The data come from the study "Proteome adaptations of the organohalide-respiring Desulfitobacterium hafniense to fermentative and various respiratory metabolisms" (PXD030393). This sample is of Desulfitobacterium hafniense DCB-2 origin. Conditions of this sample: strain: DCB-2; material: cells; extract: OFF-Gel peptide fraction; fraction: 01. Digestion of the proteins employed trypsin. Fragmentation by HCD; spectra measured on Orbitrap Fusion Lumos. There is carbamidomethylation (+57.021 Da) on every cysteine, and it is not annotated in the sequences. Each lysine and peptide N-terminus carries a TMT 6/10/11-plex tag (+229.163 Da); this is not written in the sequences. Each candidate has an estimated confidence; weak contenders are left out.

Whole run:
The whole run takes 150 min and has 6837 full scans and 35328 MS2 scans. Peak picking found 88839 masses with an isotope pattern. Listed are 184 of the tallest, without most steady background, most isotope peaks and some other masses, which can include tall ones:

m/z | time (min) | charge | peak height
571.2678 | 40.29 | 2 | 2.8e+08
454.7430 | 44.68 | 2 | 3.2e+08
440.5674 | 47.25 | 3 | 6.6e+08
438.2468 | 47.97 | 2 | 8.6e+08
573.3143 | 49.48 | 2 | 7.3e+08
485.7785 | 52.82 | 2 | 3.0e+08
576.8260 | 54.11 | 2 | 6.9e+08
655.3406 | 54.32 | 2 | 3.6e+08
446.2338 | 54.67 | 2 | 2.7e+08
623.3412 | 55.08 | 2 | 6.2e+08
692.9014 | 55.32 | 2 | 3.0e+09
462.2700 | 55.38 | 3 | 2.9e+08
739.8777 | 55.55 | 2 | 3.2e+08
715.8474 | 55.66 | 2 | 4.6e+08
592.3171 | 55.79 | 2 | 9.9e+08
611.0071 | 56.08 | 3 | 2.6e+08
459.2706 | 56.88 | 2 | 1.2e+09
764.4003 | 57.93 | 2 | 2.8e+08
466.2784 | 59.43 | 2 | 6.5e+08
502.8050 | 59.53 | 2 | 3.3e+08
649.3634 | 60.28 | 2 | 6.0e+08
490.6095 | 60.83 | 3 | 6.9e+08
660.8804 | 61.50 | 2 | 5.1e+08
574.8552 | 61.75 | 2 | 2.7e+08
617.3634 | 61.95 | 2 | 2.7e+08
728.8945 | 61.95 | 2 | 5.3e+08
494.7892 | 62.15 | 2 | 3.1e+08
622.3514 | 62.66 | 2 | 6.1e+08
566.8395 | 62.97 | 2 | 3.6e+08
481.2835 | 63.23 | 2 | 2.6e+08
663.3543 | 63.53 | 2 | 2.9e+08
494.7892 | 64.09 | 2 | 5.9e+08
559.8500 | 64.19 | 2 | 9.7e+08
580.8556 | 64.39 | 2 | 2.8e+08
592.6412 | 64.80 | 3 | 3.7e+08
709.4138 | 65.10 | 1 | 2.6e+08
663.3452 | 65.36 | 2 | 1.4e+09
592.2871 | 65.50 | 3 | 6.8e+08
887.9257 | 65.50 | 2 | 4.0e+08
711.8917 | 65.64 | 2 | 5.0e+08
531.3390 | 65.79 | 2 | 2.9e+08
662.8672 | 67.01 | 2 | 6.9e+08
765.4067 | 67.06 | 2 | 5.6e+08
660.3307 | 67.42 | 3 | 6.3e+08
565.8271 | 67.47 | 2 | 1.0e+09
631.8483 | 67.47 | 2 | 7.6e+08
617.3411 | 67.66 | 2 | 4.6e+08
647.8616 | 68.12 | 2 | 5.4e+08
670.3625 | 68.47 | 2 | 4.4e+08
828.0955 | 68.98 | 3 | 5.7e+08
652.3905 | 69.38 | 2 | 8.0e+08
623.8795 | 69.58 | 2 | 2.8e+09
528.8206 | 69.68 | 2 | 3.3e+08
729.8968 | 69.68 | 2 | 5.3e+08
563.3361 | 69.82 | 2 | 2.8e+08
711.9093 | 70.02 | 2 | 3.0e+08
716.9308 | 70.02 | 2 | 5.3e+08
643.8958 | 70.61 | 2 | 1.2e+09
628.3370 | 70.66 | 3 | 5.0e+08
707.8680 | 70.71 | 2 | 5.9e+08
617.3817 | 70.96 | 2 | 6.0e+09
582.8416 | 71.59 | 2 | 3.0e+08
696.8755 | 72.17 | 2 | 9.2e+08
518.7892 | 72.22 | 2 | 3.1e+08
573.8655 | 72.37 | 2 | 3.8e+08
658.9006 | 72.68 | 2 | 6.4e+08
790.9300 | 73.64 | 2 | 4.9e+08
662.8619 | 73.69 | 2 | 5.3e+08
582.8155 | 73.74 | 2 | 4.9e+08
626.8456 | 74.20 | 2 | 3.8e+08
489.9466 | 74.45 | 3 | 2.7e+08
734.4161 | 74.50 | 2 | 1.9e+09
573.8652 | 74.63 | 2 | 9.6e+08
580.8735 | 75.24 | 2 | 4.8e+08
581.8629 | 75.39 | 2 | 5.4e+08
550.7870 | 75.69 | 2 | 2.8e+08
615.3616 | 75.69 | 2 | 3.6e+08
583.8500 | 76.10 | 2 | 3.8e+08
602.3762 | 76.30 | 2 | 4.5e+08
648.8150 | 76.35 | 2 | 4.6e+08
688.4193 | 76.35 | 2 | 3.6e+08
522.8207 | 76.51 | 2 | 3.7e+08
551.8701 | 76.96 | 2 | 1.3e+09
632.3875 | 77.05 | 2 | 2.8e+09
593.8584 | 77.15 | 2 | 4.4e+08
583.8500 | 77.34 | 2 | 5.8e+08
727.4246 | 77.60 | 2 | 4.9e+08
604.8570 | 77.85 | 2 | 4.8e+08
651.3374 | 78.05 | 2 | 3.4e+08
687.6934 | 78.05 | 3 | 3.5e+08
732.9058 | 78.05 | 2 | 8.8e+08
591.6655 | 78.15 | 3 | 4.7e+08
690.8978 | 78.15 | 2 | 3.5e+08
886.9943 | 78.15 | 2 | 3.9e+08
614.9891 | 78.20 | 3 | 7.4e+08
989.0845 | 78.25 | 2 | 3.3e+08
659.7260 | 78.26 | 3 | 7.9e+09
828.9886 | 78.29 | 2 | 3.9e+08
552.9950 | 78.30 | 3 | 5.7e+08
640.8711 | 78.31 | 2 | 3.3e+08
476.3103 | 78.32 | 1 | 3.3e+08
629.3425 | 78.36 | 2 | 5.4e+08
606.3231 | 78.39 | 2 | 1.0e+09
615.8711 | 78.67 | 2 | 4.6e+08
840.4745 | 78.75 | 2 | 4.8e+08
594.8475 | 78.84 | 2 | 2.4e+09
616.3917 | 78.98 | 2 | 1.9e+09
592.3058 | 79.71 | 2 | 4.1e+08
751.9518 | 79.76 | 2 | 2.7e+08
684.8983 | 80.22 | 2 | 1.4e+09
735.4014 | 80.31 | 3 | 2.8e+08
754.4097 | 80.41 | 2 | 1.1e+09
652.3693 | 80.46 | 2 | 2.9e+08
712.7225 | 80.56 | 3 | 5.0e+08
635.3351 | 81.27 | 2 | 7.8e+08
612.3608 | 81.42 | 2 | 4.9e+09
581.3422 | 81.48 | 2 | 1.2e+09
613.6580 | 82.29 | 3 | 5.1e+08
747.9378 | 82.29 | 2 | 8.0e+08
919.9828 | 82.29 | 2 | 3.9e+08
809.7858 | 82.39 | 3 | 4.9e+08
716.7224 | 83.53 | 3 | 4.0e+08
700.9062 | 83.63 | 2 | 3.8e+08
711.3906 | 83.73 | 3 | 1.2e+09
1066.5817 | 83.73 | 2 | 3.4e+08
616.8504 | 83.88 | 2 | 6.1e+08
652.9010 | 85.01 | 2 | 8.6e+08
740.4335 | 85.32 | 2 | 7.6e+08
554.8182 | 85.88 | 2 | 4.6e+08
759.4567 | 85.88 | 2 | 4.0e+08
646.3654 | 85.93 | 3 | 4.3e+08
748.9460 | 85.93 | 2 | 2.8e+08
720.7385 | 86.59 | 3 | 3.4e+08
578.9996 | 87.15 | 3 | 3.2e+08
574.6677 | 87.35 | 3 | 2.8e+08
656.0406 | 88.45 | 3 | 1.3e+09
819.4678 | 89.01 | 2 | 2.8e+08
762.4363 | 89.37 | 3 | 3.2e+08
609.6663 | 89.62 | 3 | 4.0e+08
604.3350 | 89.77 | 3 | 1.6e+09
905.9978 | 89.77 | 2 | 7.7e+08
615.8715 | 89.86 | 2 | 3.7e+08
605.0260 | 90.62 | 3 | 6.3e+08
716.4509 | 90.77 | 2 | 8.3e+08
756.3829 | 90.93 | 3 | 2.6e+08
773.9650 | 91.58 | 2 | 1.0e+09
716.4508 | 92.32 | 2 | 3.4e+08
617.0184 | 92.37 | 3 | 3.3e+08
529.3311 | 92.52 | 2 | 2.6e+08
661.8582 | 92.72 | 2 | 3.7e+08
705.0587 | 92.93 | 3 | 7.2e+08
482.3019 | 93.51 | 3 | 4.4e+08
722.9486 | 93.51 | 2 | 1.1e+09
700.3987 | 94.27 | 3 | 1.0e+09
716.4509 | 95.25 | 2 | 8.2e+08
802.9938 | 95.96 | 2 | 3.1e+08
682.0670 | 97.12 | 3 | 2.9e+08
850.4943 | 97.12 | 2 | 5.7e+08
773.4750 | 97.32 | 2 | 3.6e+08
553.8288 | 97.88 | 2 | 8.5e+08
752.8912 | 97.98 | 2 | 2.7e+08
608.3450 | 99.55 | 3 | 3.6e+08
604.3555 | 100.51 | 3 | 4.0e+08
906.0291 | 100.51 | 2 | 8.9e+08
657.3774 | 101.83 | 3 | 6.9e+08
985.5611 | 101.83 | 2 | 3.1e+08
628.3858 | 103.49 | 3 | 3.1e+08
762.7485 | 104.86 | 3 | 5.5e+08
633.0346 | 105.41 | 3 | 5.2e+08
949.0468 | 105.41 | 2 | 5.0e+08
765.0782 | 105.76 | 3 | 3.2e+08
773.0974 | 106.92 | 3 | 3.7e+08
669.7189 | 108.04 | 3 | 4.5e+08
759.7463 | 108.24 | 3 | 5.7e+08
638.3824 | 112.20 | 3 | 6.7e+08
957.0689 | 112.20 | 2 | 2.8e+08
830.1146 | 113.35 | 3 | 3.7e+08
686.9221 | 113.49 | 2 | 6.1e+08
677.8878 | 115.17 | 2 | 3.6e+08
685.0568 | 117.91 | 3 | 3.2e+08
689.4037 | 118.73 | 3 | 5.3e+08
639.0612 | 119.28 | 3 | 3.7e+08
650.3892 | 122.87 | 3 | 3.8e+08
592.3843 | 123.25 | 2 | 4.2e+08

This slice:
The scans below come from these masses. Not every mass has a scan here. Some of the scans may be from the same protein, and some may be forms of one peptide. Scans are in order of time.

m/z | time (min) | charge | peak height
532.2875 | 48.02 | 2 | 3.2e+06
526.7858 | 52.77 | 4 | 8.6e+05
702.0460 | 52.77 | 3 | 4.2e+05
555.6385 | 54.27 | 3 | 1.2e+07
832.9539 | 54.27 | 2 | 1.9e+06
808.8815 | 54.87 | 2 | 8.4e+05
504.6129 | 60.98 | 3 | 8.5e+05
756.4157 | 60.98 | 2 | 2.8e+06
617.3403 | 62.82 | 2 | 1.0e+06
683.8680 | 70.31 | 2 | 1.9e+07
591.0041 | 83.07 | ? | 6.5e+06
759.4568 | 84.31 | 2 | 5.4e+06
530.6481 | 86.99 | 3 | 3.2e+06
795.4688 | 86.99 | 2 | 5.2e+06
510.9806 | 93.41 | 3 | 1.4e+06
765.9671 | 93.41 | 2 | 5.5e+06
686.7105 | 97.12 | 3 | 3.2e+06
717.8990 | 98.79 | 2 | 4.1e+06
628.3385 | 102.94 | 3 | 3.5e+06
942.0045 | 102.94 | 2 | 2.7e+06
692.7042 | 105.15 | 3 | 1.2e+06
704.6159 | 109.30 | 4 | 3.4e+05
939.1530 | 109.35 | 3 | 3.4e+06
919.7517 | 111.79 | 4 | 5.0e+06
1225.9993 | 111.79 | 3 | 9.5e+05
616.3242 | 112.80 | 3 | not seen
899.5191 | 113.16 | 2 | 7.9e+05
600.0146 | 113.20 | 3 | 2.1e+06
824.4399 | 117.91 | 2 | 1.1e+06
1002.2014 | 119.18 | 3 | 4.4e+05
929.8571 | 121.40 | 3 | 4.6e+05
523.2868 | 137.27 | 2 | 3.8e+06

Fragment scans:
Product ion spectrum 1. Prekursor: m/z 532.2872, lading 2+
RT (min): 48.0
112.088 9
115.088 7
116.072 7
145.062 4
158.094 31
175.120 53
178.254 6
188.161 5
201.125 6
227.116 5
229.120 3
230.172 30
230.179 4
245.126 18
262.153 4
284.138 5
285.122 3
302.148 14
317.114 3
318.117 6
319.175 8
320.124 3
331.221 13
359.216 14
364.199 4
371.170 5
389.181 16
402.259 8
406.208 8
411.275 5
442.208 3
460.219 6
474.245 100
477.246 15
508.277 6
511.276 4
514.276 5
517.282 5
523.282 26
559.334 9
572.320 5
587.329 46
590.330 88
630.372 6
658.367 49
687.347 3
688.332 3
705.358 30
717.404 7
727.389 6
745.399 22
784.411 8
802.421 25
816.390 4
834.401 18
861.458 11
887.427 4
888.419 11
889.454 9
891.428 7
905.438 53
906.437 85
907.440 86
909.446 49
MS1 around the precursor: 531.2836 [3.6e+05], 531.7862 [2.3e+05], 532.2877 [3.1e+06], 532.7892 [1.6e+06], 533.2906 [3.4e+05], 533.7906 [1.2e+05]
Rank 1: EDIASGSR (prob. 99%)
Protein: Dihydroorotase (pyrC, B8FT12)
Peak identities:
mz,ion
474.245,b2
590.330,y6
175.120,y1
658.367,b4
587.329,b3
158.094,y1-NH3
230.172,whole tag
705.358,y7
523.282,precursor-H2O²⁺
802.421,b6
745.399,b5
245.126,y2-NH3
389.181,y4-NH3
477.246,y5
359.216,b1
302.148,y3-NH3
331.221,a1
861.458,a7
559.334,a3
112.088,imm. R-NH3
889.454,b7
406.208,y4
784.411,b6-H2O
319.175,y3
717.404,a5
460.219,y5-NH3
727.389,b5-H2O
201.125,internal DI-CO
630.372,a4
572.320,y6-H2O
145.062,internal SG
262.153,y2
688.332,y7-NH3
687.347,y7-H2O
229.120,internal DI

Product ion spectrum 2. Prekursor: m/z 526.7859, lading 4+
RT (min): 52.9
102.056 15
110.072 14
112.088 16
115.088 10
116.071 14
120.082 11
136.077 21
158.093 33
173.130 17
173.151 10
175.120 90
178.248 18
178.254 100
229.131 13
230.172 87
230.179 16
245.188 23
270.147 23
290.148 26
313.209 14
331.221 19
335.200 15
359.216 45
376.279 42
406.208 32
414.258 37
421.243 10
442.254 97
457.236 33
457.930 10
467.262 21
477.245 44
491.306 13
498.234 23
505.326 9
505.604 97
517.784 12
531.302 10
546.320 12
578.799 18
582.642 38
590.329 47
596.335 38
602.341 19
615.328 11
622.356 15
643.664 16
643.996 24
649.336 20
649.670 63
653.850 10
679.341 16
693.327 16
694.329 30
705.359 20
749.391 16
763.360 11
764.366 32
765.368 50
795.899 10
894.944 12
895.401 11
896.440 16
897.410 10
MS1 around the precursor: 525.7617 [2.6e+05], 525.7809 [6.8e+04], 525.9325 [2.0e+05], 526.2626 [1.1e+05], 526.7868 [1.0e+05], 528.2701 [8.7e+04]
Against scan 1, the neutral mass is about 1040.55 Da heavier. Recurring here: scan 1's b1, y1, y4, y5, y6 and y7.
Rank 1: EPGREDKEDIASGSR (prob. 99%)
Protein: Dihydroorotase (pyrC, B8FT12)
Peak identities:
mz,ion
505.604,b9³⁺
175.120,y1
230.172,whole tag
590.329,y6
359.216,b1
477.245,y5
596.335,y9²⁺
582.642,y14³⁺
158.093,y1-NH3
457.236,b6²⁺
406.208,y4
467.262,b8³⁺
705.359,y7
331.221,a1
602.341,internal EDK
112.088,imm. R-NH3
749.391,b9-NH3²⁺
896.440,b6-NH3
335.200,b4²⁺
102.056,imm. E
653.850,y10²⁺

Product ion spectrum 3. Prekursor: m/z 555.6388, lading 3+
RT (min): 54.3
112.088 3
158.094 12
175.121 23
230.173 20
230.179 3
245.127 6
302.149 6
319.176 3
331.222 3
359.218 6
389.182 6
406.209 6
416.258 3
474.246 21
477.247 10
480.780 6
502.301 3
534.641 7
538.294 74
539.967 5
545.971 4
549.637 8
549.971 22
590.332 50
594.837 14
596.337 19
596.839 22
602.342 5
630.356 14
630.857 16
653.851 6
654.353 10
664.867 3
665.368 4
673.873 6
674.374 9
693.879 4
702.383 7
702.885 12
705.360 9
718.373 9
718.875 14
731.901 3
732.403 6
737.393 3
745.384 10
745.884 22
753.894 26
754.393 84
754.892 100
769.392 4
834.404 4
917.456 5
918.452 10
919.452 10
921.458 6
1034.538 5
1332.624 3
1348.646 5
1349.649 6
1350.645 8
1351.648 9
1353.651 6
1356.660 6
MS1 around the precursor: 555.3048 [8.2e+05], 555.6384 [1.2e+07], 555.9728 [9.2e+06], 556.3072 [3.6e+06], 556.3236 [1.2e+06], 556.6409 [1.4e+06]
Relative to scan 2, this peptide measures about 439.22 Da lighter. Recurring here: scan 2's b1, y1, y4, y5, y6, y7, y9²⁺ and y10²⁺.
Rank 1: EDKEDIASGSR (prob. 99%)
Protein: Dihydroorotase (pyrC, B8FT12)
Peak identities:
mz,ion
538.294,b5²⁺
590.332,y6
175.121,y1
596.839,y9²⁺+i
474.246,b2
230.173,whole tag
596.337,y9²⁺
630.857,b7²⁺+i
594.837,b6²⁺
630.356,b7²⁺
158.094,y1-NH3
477.247,y5
654.353,y10²⁺+i
674.374,b8²⁺+i
705.360,y7
549.637,precursor-H2O³⁺
702.383,b9²⁺
302.149,y3-NH3
359.218,b1
653.851,y10²⁺
245.127,y2-NH3
389.182,y4-NH3
406.209,y4
673.873,b8²⁺
480.780,b4²⁺
602.342,internal DKE
834.404,y8
665.368,b8-H2O²⁺+i
331.222,a1
664.867,b8-H2O²⁺
416.258,b3²⁺
319.176,y3
112.088,imm. R-NH3
737.393,b10-NH3²⁺

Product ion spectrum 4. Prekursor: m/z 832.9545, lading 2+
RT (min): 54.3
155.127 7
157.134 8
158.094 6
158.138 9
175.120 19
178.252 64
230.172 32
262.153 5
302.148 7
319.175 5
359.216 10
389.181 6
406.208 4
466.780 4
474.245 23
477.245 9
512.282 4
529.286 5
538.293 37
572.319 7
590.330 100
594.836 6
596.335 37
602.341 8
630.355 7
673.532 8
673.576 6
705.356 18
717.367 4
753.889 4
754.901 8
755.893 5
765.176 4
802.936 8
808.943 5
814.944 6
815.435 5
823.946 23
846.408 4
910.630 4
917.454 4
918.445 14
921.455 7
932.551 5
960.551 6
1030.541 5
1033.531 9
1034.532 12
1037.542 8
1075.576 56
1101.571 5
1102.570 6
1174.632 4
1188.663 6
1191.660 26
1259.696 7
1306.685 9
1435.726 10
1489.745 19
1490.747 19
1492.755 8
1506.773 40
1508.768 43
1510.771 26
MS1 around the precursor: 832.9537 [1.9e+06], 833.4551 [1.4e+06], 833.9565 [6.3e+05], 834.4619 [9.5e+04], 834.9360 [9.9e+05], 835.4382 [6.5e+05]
The same neutral mass as scan 3, in a different charge state and at about the same time. Recurring here: scan 3's b7²⁺, y1, y3, y4, y5, y6, y7 and y9²⁺.
Rank 1: EDKEDIASGSR (prob. 99%)
Protein: Dihydroorotase (pyrC, B8FT12)
Peak identities:
mz,ion
590.330,y6
1075.576,b5
538.293,b5²⁺
596.335,y9²⁺
230.172,whole tag
1191.660,y9
823.946,precursor-H2O²⁺
474.245,b2
175.120,y1
705.356,y7
359.216,b1
477.245,y5
1306.685,y10
602.341,internal DKE
572.319,y6-H2O
1259.696,b7
630.355,b7²⁺
302.148,y3-NH3
158.094,y1-NH3
960.551,b4
389.181,y4-NH3
594.836,b6²⁺
1188.663,b6
319.175,y3
262.153,y2
932.551,a4
529.286,b5-H2O²⁺
406.208,y4
1174.632,y9-NH3
717.367,internal DKED

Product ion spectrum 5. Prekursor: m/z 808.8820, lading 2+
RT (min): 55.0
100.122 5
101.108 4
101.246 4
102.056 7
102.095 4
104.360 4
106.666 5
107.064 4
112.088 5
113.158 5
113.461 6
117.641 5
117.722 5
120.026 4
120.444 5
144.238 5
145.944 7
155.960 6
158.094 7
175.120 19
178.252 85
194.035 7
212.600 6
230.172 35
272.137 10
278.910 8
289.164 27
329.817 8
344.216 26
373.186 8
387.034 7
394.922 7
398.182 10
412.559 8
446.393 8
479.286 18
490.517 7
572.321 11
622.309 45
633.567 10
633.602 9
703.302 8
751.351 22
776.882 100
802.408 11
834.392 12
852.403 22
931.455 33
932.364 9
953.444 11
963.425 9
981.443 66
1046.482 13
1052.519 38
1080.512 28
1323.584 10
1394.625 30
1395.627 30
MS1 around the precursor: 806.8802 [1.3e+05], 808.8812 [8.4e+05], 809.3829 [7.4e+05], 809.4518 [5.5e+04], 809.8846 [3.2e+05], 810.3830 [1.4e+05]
Rank 1: NYDETEVM[+15.9949]TNR (prob. 99%)
Protein: Sigma54 specific transcriptional regulator, Fis family (Dhaf_0306, B8G0V4)
Peak identities:
mz,ion
776.882,precursor-CH4SO²⁺
981.443,b6
622.309,b3
1052.519,a7
230.172,whole tag
931.455,y8-CH4SO
1080.512,b7
289.164,y2
344.216,b1
852.403,b5
751.351,b4
175.120,y1
479.286,a2
1046.482,y9-CH4SO
834.392,b5-H2O
572.321,y5-CH4SO
953.444,a6
802.408,y7-CH4SO
272.137,y2-NH3
963.425,b6-H2O
373.186,y3-NH3
158.094,y1-NH3
102.056,imm. E
112.088,imm. R-NH3

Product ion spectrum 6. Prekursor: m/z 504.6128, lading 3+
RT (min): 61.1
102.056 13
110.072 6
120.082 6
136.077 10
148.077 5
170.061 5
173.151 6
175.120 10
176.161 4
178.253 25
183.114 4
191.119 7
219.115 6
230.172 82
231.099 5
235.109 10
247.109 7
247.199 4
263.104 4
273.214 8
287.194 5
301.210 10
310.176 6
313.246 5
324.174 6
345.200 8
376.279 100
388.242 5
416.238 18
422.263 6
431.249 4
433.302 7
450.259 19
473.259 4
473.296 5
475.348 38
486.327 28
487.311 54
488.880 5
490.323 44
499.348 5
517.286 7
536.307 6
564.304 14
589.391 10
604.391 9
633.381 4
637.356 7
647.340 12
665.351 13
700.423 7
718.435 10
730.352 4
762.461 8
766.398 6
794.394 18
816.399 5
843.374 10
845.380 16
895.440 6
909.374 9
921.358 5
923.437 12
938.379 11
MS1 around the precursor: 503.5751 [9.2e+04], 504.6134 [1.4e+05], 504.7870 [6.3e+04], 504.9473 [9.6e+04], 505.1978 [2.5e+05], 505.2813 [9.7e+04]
Rank 1: GYNTEEVNK (prob. 99%)
Protein: DivIVA family protein (Dhaf_4043, B8FT37)
Peak identities:
mz,ion
376.279,y1
230.172,whole tag
490.323,y2
450.259,b2
794.394,b5
564.304,b3
102.056,imm. E
665.351,b4
647.340,b4-H2O
923.437,b6
589.391,y3
718.435,y4
136.077,imm. Y
637.356,a4
700.423,y4-H2O
536.307,a3
766.398,a5
895.440,a6
422.263,a2
287.194,b1
473.296,y2-NH3

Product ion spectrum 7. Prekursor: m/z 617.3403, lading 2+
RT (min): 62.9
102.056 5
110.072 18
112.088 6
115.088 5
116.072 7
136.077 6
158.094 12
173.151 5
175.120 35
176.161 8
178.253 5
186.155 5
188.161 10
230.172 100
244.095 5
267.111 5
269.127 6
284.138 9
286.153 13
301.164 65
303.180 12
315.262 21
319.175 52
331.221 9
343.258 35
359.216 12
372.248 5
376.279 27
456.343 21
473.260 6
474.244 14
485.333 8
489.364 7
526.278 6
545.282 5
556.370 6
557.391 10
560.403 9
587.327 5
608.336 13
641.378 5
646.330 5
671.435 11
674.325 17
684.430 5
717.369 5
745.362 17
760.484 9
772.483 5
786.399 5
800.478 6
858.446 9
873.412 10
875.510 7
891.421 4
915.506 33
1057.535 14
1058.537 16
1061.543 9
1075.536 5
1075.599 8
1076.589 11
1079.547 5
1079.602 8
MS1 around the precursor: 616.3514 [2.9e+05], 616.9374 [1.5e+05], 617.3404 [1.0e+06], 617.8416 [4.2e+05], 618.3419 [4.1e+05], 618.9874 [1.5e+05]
Rank 1: unknown

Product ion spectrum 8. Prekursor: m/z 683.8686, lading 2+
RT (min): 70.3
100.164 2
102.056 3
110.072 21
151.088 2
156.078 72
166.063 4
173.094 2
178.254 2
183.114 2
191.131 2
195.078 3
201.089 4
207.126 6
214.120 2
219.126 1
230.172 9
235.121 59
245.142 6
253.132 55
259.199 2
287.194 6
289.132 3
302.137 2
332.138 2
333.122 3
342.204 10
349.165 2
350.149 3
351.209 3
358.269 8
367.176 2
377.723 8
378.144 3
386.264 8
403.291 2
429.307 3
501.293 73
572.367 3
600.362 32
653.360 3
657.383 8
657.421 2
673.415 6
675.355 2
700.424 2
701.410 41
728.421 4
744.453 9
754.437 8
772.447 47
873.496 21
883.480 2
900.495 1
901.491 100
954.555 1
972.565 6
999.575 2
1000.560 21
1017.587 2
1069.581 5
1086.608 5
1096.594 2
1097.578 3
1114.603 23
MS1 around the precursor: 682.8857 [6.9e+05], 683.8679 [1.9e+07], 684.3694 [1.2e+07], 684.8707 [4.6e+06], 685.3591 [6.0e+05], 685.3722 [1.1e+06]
Rank 1: GVDVTAEVNPH (prob. 99%)
Protein: Dihydroorotase (pyrC, B8FT12)
Peak identities:
mz,ion
901.491,b7
501.293,b3
156.078,y1
235.121,y2-H2O
253.132,y2
772.447,b6
701.410,b5
600.362,b4
1114.603,b9
1000.560,b8
110.072,imm. H
873.496,a7
230.172,whole tag
744.453,a6
754.437,b6-H2O
386.264,b2
358.269,a2
287.194,b1
972.565,a8
673.415,a5
1086.608,a9
201.089,internal AE
572.367,a4
102.056,imm. E
1097.578,b9-NH3
350.149,y3-NH3
883.480,b7-H2O
349.165,y3-H2O
173.094,internal TA
302.137,internal TAE
367.176,y3
214.120,internal VN
675.355,precursor-NH3²⁺
1096.594,b9-H2O
259.199,a1

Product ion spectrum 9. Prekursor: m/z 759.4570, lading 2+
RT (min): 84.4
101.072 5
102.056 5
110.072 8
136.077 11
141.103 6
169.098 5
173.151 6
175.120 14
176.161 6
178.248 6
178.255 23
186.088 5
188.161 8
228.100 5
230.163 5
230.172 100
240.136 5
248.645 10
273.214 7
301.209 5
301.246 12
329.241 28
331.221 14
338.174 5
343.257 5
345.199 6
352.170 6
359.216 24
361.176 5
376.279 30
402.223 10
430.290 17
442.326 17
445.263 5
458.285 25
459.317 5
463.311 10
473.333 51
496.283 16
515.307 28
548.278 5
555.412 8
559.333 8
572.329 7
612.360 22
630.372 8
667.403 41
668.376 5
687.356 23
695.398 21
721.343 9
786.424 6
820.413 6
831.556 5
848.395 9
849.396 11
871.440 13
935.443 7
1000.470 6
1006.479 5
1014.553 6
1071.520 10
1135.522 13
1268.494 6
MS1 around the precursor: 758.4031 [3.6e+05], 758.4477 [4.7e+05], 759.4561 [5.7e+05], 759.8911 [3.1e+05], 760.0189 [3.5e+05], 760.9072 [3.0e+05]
Rank 1: GDAVDVVGISK (prob. 85%)
Protein: Large ribosomal subunit protein uL3 (rplC, Q250N2)
Peak identities:
mz,ion
230.172,whole tag
376.279,y1
687.356,b5
463.311,y2
402.223,b2
572.329,b4
786.424,b6
831.556,y6
445.263,a3

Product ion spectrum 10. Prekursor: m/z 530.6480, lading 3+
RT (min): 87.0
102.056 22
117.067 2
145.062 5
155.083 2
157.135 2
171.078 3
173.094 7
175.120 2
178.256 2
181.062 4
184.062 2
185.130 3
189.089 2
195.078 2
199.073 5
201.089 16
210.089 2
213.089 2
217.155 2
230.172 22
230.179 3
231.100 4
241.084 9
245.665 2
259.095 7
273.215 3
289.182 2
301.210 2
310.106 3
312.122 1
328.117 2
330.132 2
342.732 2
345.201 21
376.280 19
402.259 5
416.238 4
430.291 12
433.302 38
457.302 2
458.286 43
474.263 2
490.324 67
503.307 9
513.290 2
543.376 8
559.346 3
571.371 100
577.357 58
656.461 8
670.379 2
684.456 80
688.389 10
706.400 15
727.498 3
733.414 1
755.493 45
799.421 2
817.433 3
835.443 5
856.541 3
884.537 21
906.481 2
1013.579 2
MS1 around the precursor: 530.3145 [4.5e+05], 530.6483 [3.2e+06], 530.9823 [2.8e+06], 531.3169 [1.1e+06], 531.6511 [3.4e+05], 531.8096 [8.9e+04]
Rank 1: DILLAEESGGK (prob. 99%)
Protein: Dihydroorotase (pyrC, B8FT12)
Peak identities:
mz,ion
571.371,b3
684.456,b4
490.324,y3
577.357,y4
755.493,b5
458.286,b2
433.302,y2
102.056,imm. E
230.172,whole tag
345.201,b1
884.537,b6
376.280,y1
201.089,internal AE
706.400,y5
430.291,a2
688.389,y5-H2O
241.084,internal EE-H2O
543.376,a3
656.461,a4
173.094,internal AE-CO
259.095,internal EE
835.443,y6
145.062,internal SG
231.100,internal EE-CO
817.433,y6-H2O
856.541,a6
185.130,internal LA
727.498,a5
559.346,y4-H2O
1013.579,b7
117.067,internal SG-CO
217.155,y2²⁺
245.665,y3²⁺
157.135,internal LA-CO
906.481,y7
330.132,internal AEE
289.182,y4²⁺
312.122,internal AEE-H2O

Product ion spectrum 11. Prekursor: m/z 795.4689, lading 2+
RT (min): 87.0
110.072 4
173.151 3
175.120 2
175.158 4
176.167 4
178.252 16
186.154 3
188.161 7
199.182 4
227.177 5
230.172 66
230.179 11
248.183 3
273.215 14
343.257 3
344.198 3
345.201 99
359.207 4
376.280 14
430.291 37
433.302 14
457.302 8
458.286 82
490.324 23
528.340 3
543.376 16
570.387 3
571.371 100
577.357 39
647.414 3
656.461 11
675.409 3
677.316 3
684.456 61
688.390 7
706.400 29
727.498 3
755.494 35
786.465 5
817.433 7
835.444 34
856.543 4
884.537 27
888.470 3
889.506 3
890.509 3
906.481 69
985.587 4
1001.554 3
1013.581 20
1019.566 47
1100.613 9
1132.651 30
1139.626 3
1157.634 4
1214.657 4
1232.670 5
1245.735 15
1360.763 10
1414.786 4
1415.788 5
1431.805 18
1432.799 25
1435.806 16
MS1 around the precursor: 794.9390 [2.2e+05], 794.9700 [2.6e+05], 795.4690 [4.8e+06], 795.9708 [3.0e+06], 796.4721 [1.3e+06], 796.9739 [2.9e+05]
Same neutral mass as scan 10, at another charge and at about the same time. Recurring here: that scan's b7, y1, y2, y3, y4, y5, y6 and y7.
Rank 1: DILLAEESGGK (prob. 99%)
Protein: Dihydroorotase (pyrC, B8FT12)
Peak identities:
mz,ion
571.371,b3
345.201,b1
458.286,b2
906.481,y7
230.172,whole tag
684.456,b4
1019.566,y8
577.357,y4
430.291,a2
755.494,b5
835.444,y6
1132.651,y9
706.400,y5
884.537,b6
490.324,y3
1013.581,b7
543.376,a3
1245.735,y10
433.302,y2
376.280,y1
656.461,a4
1100.613,b8
688.390,y5-H2O
817.433,y6-H2O
786.465,precursor-H2O²⁺
227.177,internal IL
985.587,a7
1214.657,b10
199.182,internal IL-CO
856.543,a6
1157.634,b9
888.470,y7-H2O
1001.554,y8-H2O
1139.626,b9-H2O
727.498,a5

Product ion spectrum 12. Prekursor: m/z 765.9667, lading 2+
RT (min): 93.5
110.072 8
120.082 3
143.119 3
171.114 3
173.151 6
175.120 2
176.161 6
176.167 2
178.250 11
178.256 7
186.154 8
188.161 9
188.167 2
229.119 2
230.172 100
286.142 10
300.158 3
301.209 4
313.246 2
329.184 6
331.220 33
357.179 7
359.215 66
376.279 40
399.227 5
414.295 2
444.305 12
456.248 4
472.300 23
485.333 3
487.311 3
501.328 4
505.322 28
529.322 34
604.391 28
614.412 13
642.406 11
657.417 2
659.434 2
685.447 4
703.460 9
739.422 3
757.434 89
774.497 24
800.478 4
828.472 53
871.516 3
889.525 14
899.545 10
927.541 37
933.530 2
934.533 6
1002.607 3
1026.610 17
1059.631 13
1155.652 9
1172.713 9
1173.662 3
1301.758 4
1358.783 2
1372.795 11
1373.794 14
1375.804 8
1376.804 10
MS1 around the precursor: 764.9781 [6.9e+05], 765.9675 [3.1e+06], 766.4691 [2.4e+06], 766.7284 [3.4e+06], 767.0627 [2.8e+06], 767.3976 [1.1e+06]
Rank 1: ELGLDAVVEK (prob. 99%)
Protein: Redox-active disulfide protein 2 (Dhaf_1221, B8G163)
Peak identities:
mz,ion
230.172,whole tag
757.434,b5
359.215,b1
828.472,b6
376.279,y1
927.541,b7
529.322,b3
331.220,a1
505.322,y2
604.391,y3
774.497,y5
472.300,b2
1026.610,b8
889.525,y6
1059.631,y8
614.412,a4
444.305,a2
642.406,b4
286.142,internal GLD
899.545,a7
703.460,y4
1155.652,b9
1172.713,y9
357.179,internal GLDA
399.227,internal LGLD
501.328,a3
685.447,y4-H2O
800.478,a6
1002.607,y7
171.114,internal LG
143.119,internal LG-CO
487.311,y2-H2O
871.516,y6-H2O
739.422,b5-H2O
300.158,internal LDA
229.119,internal LD

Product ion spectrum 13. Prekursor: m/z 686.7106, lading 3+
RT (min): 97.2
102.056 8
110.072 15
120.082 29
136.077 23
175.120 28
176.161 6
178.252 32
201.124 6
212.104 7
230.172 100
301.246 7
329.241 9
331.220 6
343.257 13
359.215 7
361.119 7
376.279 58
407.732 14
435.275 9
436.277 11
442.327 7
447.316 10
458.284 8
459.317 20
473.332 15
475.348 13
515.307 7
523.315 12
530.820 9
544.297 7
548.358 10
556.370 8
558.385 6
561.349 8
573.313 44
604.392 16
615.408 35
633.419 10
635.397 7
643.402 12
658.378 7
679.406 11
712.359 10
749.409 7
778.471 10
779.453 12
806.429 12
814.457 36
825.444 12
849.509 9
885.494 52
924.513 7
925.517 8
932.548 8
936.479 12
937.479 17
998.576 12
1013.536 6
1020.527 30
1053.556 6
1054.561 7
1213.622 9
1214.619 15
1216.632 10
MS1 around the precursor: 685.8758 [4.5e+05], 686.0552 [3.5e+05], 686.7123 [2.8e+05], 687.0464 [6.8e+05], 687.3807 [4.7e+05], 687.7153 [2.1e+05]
Rank 1: VEDLQAIM[+15.9949]AYGVM[+15.9949]K (prob. 99%)
Protein: Redox-active disulfide protein 2 (Dhaf_1221, B8G163)
Peak identities:
mz,ion
230.172,whole tag
376.279,y1
885.494,b6
573.313,b3
814.457,b5
615.408,y4-CH4SO
136.077,imm. Y
459.317,y2-CH4SO
825.444,y5-NH3
523.315,y2
998.576,b7
679.406,y4
778.471,y5-CH4SO
849.509,y6-CH4SO
329.241,b1
458.284,b2
102.056,imm. E
301.246,a1
558.385,y3-CH4SO

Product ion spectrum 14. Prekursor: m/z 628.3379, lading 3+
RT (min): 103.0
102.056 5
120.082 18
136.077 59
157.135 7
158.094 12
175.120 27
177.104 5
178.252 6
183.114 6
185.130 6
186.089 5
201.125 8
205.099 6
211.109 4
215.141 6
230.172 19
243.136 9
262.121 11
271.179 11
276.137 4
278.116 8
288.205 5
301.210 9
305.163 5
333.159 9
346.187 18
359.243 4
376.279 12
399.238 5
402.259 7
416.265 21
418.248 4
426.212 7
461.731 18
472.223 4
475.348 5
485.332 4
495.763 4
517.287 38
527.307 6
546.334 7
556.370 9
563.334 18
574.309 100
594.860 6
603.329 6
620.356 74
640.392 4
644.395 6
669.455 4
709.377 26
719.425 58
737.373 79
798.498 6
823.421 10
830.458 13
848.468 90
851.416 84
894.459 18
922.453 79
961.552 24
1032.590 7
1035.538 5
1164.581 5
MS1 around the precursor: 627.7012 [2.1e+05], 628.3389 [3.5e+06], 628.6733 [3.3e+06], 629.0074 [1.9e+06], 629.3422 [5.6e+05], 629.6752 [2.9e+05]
Rank 1: ATDGYNAIQ[+0.9840]VGFGALR (prob. 99%)
Protein: Large ribosomal subunit protein uL3 (rplC, Q250N2)
Peak identities:
mz,ion
574.309,b4
848.468,y8
851.416,b6
737.373,b5
922.453,b7
620.356,y6
136.077,imm. Y
719.425,y7
517.287,b3
175.120,y1
709.377,a5
961.552,y9
416.265,y4
230.172,whole tag
894.459,a7
563.334,y5
120.082,imm. F
158.094,y1-NH3
271.179,y2-NH3
262.121,internal GFG
823.421,a6
301.210,b1
243.136,internal IQ[+0.9840]
333.159,internal GFGA
278.116,internal YN
157.135,internal AI-CO
1032.590,y10
402.259,b2
603.329,y6-NH3
205.099,internal GF
185.130,internal AI
215.141,internal IQ[+0.9840]-CO
177.104,internal GF-CO
399.238,y4-NH3
1164.581,b9
1035.538,b8
186.089,internal NA
288.205,y2
276.137,internal FGA
359.243,y3

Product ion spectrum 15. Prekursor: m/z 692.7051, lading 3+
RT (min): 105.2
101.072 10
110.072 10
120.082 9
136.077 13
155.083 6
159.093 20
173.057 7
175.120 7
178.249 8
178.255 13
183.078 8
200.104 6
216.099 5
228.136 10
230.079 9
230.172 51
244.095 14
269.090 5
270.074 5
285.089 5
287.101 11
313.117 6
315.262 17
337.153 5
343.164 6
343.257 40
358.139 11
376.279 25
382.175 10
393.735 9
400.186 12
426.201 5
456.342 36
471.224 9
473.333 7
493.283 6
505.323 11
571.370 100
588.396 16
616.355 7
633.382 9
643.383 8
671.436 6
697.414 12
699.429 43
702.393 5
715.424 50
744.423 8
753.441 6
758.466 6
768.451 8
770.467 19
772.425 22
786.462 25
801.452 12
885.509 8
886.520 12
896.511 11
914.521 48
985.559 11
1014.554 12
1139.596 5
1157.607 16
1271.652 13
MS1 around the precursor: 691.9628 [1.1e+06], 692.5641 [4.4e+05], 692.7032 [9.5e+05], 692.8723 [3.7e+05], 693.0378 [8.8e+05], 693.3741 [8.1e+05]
Rank 1: LWNELEWDQQEK (prob. 99%)
Protein: 4Fe-4S ferredoxin iron-sulfur binding domain protein (Dhaf_4620, B8FXM0)
Peak identities:
mz,ion
230.172,whole tag
343.257,b1
376.279,y1
772.425,b4
159.093,imm. W
315.262,a1
1014.554,b6
505.323,y2
101.072,imm. Q
633.382,y3
885.509,b5
643.383,b3
616.355,y3-NH3

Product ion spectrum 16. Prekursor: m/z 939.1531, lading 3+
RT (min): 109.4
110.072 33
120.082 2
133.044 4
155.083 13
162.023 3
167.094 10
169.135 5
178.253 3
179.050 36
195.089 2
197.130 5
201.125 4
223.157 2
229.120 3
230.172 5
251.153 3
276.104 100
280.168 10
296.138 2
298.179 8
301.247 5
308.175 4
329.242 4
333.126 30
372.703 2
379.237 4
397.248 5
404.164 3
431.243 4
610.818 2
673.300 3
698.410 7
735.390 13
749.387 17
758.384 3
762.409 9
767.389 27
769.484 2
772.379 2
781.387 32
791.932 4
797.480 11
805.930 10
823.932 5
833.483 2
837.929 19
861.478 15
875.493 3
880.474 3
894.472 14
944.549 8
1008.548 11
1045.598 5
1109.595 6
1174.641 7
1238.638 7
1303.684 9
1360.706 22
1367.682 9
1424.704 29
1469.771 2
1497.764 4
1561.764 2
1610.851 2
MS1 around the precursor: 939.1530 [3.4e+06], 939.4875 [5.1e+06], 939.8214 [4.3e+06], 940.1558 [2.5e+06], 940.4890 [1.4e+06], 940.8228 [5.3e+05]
Rank 1: VGM[+15.9949]TQVFTEEGHLIPVTVVEAGPC (prob. 99%)
Protein: Large ribosomal subunit protein uL3 (rplC, Q250N2)
Peak identities:
mz,ion
276.104,y2
179.050,y1
110.072,imm. H
781.387,b12²⁺
333.126,y3
1424.704,b11
1360.706,b11-CH4SO
837.929,b13²⁺
861.478,b6
894.472,b14²⁺
155.083,internal GP
1008.548,b7
797.480,b6-CH4SO
280.168,internal PVT-H2O
167.094,internal GH-CO
1303.684,b10-CH4SO
1367.682,b10
762.409,b5
298.179,internal PVT
944.549,b7-CH4SO
1238.638,b9
698.410,b5-CH4SO
1174.641,b9-CH4SO
1109.595,b8
397.248,internal PVTV
1045.598,b8-CH4SO
230.172,whole tag
169.135,internal PV-CO
301.247,a1
197.130,internal PV
1497.764,b12-CH4SO
329.242,b1
133.044,imm. C(cam)
308.175,internal GHL
201.125,internal VT
404.164,y4
251.153,internal HL
229.120,internal VE
772.379,b12-H2O²⁺
195.089,internal GH
1561.764,b12
1610.851,b13-CH4SO
120.082,imm. F
223.157,internal HL-CO
833.483,a6

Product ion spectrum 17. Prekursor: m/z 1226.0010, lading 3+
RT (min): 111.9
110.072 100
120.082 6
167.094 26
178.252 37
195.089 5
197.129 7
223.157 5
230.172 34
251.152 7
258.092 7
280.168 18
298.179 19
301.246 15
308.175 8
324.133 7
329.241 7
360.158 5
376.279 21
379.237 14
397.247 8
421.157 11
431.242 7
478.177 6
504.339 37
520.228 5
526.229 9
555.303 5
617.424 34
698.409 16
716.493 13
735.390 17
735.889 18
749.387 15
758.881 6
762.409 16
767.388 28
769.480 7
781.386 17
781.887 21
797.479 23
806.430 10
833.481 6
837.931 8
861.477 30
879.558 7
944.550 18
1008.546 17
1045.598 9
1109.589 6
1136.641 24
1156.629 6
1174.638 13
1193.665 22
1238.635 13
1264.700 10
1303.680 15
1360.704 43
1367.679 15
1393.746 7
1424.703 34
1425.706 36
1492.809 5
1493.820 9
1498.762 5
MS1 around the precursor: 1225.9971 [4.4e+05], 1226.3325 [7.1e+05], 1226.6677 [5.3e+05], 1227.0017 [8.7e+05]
Compared with scan 16, this peptide measures about 860.54 Da heavier. Shared peaks include scan 16's b6, b7, b8, b9, b10, b11, b12²⁺ and b13²⁺. Shifted by that mass: scan 16's y2 to 1136.641 (y7 here), y3 to 1193.665 (y8 here), y4 to 1264.700 (y9 here).
Rank 1: VGM[+15.9949]TQVFTEEGHLIPVTVVEAGPCYVIQK (prob. 99%)
Protein: Large ribosomal subunit protein uL3 (rplC, Q250N2)
Peak identities:
mz,ion
110.072,imm. H
1360.704,b11-CH4SO
504.339,y2
1425.706,b11+i
617.424,y3
1424.703,b11
230.172,whole tag
861.477,b6
167.094,internal GH-CO
1136.641,y7
797.479,b6-CH4SO
1193.665,y8
376.279,y1
781.887,b12²⁺+i
298.179,internal PVT
944.550,b7-CH4SO
280.168,internal PVT-H2O
1008.546,b7
781.386,b12²⁺
762.409,b5
698.409,b5-CH4SO
1367.679,b10
1303.680,b10-CH4SO
301.246,a1
1174.638,b9-CH4SO
1238.635,b9
716.493,y4
421.157,internal PCY
1264.700,y9
1045.598,b8-CH4SO
1493.820,y11+i
308.175,internal GHL
837.931,b13²⁺
397.247,internal PVTV
1393.746,y10
197.129,internal PV
324.133,internal EGH
251.152,internal HL
879.558,y5
329.241,b1
258.092,internal PC
1109.589,b8
478.177,internal GPCY
833.481,a6
120.082,imm. F
520.228,internal PCYV
1492.809,y11
223.157,internal HL-CO
195.089,internal GH

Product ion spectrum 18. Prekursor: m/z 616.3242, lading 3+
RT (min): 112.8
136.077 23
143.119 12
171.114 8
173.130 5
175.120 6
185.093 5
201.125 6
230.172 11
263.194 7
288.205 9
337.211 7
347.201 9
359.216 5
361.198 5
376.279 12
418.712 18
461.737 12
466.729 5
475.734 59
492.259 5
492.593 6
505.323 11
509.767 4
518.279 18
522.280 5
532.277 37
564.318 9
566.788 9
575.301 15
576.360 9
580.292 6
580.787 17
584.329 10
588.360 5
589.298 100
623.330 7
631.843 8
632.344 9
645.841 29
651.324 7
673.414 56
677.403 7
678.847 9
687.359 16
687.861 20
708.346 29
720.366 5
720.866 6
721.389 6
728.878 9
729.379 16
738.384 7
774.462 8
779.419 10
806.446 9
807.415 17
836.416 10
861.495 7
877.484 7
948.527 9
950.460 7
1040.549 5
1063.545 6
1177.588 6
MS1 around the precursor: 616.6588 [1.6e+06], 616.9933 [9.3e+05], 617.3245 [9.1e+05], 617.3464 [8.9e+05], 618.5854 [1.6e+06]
Rank 1: EYEGVYAEIFELR (prob. 99%)
Protein: DivIVA family protein (Dhaf_4043, B8FT37)
Peak identities:
mz,ion
708.346,b4
136.077,imm. Y
807.415,b5
230.172,whole tag
779.419,a5
288.205,y2
564.318,y4
806.446,y6
677.403,y5
877.484,y7
623.330,a3
651.324,b3
175.120,y1
359.216,b1
522.280,b2
1040.549,y8

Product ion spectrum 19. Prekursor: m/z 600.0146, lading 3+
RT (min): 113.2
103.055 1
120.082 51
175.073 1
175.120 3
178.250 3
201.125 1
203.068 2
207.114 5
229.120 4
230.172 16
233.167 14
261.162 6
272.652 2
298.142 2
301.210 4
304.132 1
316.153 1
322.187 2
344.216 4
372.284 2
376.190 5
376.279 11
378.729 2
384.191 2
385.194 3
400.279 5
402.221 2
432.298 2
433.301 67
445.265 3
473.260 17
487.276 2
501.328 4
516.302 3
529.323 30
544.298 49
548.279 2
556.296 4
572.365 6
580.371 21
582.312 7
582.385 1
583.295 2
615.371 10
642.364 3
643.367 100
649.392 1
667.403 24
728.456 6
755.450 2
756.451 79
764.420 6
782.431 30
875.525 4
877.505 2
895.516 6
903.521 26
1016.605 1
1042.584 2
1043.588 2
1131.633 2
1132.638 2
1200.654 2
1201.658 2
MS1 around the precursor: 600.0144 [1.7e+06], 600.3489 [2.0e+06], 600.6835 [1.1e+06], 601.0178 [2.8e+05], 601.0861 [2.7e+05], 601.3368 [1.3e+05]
Rank 1: NEAVIFIDSFGK (prob. 99%)
Protein: Sigma54 specific transcriptional regulator, Fis family (Dhaf_0306, B8G0V4)
Peak identities:
mz,ion
643.367,b4
756.451,b5
433.301,y2
120.082,imm. F
544.298,b3
782.431,y5
903.521,b6
667.403,y4
580.371,y3
473.260,b2
230.172,whole tag
233.167,internal IF-CO
376.279,y1
615.371,a4
261.162,internal IF
764.420,y5-H2O
728.456,a5
895.516,y6
376.190,internal FID
875.525,a6
344.216,b1
229.120,internal ID
516.302,a3
445.265,a2
1201.658,b9-H2O+i
298.142,internal IDS-H2O
1043.588,y7+i
1042.584,y7
1132.638,b8+i
877.505,y6-H2O
1131.633,b8
1200.654,b9-H2O
203.068,internal DS
649.392,y4-H2O
201.125,internal ID-CO
1016.605,b7
316.153,internal IDS
175.073,internal DS-CO

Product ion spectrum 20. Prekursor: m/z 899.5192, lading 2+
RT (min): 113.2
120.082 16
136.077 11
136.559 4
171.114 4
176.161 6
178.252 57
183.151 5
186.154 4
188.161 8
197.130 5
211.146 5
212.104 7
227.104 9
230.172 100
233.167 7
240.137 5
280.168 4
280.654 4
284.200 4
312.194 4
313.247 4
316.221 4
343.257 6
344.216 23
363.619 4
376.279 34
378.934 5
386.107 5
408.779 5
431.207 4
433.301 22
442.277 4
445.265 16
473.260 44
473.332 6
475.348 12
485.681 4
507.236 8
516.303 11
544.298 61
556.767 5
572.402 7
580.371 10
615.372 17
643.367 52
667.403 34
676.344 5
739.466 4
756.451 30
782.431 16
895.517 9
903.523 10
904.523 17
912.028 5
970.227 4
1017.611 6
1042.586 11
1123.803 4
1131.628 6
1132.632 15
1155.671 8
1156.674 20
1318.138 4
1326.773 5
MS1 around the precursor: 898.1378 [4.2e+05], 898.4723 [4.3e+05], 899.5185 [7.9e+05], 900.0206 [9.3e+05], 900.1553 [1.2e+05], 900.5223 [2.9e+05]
Same neutral mass as scan 19, at another charge and at about the same time. Recurring here: that scan's b8, y1, y2, y3, y4, y5, y6 and y7.
Rank 1: NEAVIFIDSFGK (prob. 99%)
Protein: Sigma54 specific transcriptional regulator, Fis family (Dhaf_0306, B8G0V4)
Peak identities:
mz,ion
230.172,whole tag
544.298,b3
643.367,b4
473.260,b2
376.279,y1
667.403,y4
756.451,b5
344.216,b1
433.301,y2
615.372,a4
782.431,y5
445.265,a2
120.082,imm. F
1042.586,y7
516.303,a3
903.523,b6
580.371,y3
895.517,y6
1155.671,y8
1131.628,b8
316.221,a1
171.114,internal AV
284.200,internal AVI

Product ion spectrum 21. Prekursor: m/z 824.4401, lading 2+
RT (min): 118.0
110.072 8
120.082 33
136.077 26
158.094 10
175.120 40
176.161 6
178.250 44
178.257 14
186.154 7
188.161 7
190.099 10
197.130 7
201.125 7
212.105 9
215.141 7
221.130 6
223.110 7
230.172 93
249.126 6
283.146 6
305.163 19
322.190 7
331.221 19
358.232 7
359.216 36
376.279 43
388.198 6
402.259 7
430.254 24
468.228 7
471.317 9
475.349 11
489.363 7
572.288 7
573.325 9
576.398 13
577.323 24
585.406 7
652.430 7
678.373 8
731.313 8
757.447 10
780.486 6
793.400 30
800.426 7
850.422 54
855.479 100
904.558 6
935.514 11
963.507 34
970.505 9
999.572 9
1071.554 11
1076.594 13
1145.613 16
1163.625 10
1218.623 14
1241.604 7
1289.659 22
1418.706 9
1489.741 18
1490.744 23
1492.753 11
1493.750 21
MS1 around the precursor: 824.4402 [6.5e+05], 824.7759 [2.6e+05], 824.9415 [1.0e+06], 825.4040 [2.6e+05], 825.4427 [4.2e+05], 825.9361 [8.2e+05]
Rank 1: EAFTDGLLSYFR (prob. 99%)
Protein: Sigma54 specific transcriptional regulator, Fis family (Dhaf_0306, B8G0V4)
Peak identities:
mz,ion
855.479,y7
230.172,whole tag
850.422,b6
175.120,y1
359.216,b1
963.507,b7
120.082,imm. F
793.400,b5
136.077,imm. Y
430.254,b2
577.323,b3
1289.659,y11
305.163,y2-NH3
331.221,a1
1145.613,b9-H2O
1218.623,y10
1076.594,b8
1071.554,y9
935.514,a7
158.094,y1-NH3
1163.625,b9
970.505,y8
678.373,b4
201.125,internal LS
468.228,y3-NH3
572.288,y4
402.259,a2
322.190,y2
249.126,internal FT
221.130,internal FT-CO

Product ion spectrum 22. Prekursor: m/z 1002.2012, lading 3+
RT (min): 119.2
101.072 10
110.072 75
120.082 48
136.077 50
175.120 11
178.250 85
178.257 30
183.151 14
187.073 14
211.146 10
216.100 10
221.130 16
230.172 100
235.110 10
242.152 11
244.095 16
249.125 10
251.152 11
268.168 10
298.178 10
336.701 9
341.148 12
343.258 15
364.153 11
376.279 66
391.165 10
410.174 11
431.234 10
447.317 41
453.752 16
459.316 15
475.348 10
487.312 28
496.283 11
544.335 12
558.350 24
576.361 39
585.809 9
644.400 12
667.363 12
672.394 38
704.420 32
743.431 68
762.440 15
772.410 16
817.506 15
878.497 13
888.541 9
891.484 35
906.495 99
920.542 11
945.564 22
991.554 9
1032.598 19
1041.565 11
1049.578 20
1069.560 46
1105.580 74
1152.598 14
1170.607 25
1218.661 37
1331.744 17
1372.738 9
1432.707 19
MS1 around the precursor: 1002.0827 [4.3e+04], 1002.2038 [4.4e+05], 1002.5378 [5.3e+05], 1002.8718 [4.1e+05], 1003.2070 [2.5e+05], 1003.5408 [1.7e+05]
Rank 1: ISNQAYYTFDQIIGESGALQEAK (prob. 99%)
Protein: Sigma54 specific transcriptional regulator, Fis family (Dhaf_0306, B8G0V4)
Peak identities:
mz,ion
230.172,whole tag
906.495,b6
743.431,b5
376.279,y1
136.077,imm. Y
120.082,imm. F
1069.560,b7
447.317,y2
576.361,y3
672.394,b4
1218.661,y10
704.420,y4
1170.607,b8
558.350,y3-H2O
945.564,y7
1032.598,y8
1432.707,b10
1331.744,y11
244.095,internal DQ
221.130,internal TF-CO
817.506,y5
343.258,b1
1152.598,b8-H2O
187.073,internal GE
878.497,a6
644.400,a4
544.335,b3
364.153,internal TFD
242.152,internal QI
1041.565,a7
101.072,imm. Q
249.125,internal TF
216.100,internal SGA
235.110,internal AY
391.165,internal FDQ
888.541,y6

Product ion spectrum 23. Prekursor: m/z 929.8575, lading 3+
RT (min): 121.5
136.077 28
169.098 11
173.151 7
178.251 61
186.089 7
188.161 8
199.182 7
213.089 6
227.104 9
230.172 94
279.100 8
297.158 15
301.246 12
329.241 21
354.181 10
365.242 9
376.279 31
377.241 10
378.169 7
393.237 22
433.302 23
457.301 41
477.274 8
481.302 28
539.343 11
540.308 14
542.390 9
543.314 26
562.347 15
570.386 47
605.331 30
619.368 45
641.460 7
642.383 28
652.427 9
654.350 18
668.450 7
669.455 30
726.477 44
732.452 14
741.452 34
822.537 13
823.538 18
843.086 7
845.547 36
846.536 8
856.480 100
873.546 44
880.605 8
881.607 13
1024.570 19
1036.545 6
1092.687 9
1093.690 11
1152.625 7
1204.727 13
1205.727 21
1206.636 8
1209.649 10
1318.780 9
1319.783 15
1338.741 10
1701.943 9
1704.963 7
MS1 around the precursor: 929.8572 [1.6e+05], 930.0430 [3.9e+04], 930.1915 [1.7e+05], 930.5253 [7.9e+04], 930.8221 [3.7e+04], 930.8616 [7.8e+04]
Rank 1: NAQVVDPAQGLSGVYDVLIGEGK (prob. 99%)
Protein: Dihydroorotase (pyrC, B8FT12)
Peak identities:
mz,ion
856.480,b6
230.172,whole tag
619.368,y4
741.452,b5
376.279,y1
642.383,b4
136.077,imm. Y
543.314,b3
433.302,y2
1024.570,b8
297.158,internal PAQ
562.347,y3
732.452,y5
354.181,internal PAQG
1209.649,b10
378.169,internal VYD
1152.625,b9
Probably mixed in: YFPEPDLVPLVIAR [z=2] - b2 540.308, y6 668.450, y8 880.605, y10 1092.687, y12 1318.780

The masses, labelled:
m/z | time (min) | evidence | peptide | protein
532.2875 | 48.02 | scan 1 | EDIASGSR | pyrC
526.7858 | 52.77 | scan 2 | EPGREDKEDIASGSR | pyrC
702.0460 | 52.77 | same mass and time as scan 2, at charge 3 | EPGREDKEDIASGSR | pyrC
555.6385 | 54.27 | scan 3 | EDKEDIASGSR | pyrC
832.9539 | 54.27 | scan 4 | EDKEDIASGSR | pyrC
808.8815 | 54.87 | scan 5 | NYDETEVM[+15.9949]TNR | Sigma54 specific transcriptional regulator, Fis family (B8G0V4)
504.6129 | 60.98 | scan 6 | GYNTEEVNK | DivIVA family protein (B8FT37)
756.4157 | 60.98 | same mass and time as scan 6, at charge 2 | GYNTEEVNK | DivIVA family protein (B8FT37)
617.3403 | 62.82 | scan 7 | unknown | -
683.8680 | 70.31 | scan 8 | GVDVTAEVNPH | pyrC
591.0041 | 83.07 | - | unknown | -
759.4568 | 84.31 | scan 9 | GDAVDVVGISK | rplC
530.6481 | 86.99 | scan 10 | DILLAEESGGK | pyrC
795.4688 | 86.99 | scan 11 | DILLAEESGGK | pyrC
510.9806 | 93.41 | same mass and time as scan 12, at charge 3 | ELGLDAVVEK | Redox-active disulfide protein 2 (B8G163)
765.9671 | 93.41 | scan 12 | ELGLDAVVEK | Redox-active disulfide protein 2 (B8G163)
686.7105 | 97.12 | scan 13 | VEDLQAIM[+15.9949]AYGVM[+15.9949]K | Redox-active disulfide protein 2 (B8G163)
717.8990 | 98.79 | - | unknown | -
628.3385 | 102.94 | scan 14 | ATDGYNAIQ[+0.9840]VGFGALR | rplC
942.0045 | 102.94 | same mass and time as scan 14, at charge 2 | ATDGYNAIQ[+0.9840]VGFGALR | rplC
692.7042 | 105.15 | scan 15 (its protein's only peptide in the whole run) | LWNELEWDQQEK | 4Fe-4S ferredoxin iron-sulfur binding domain protein (B8FXM0) (rests on one peptide)
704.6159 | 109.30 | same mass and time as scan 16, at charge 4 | VGM[+15.9949]TQVFTEEGHLIPVTVVEAGPC | rplC
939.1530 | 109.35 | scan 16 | VGM[+15.9949]TQVFTEEGHLIPVTVVEAGPC | rplC
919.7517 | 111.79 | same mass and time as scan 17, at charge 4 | VGM[+15.9949]TQVFTEEGHLIPVTVVEAGPCYVIQK | rplC
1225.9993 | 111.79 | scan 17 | VGM[+15.9949]TQVFTEEGHLIPVTVVEAGPCYVIQK | rplC
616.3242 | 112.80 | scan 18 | EYEGVYAEIFELR | DivIVA family protein (B8FT37)
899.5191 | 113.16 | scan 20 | NEAVIFIDSFGK | Sigma54 specific transcriptional regulator, Fis family (B8G0V4)
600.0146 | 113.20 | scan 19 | NEAVIFIDSFGK | Sigma54 specific transcriptional regulator, Fis family (B8G0V4)
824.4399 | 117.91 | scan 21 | EAFTDGLLSYFR | Sigma54 specific transcriptional regulator, Fis family (B8G0V4)
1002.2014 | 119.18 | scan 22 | ISNQAYYTFDQIIGESGALQEAK | Sigma54 specific transcriptional regulator, Fis family (B8G0V4)
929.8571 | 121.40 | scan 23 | NAQVVDPAQGLSGVYDVLIGEGK | pyrC
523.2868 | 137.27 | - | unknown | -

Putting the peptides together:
- Scans 1, 2, 3, 4, 8, 10, 11 and 23: 6 peptides of Dihydroorotase (pyrC, B8FT12). These scans cover residues 6-28, 73-87, 225-235 and 257-267 of its 434 residues.
- Scans 5, 19, 20, 21 and 22: 4 peptides of Sigma54 specific transcriptional regulator, Fis family (Dhaf_0306, B8G0V4). These scans cover residues 4-14, 186-197, 231-242 and 336-358 of its 657 residues.
- Scans 6 and 18: 2 peptides of DivIVA family protein (Dhaf_4043, B8FT37). These scans cover residues 19-27 and 35-47 of its 152 residues.
- Scans 9, 14, 16 and 17: 4 peptides of Large ribosomal subunit protein uL3 (rplC, Q250N2). These scans cover residues 13-41, 45-60 and 108-118 of its 212 residues.
- Scans 12 and 13: 2 peptides of Redox-active disulfide protein 2 (Dhaf_1221, B8G163). These scans cover residues 26-49 of its 76 residues.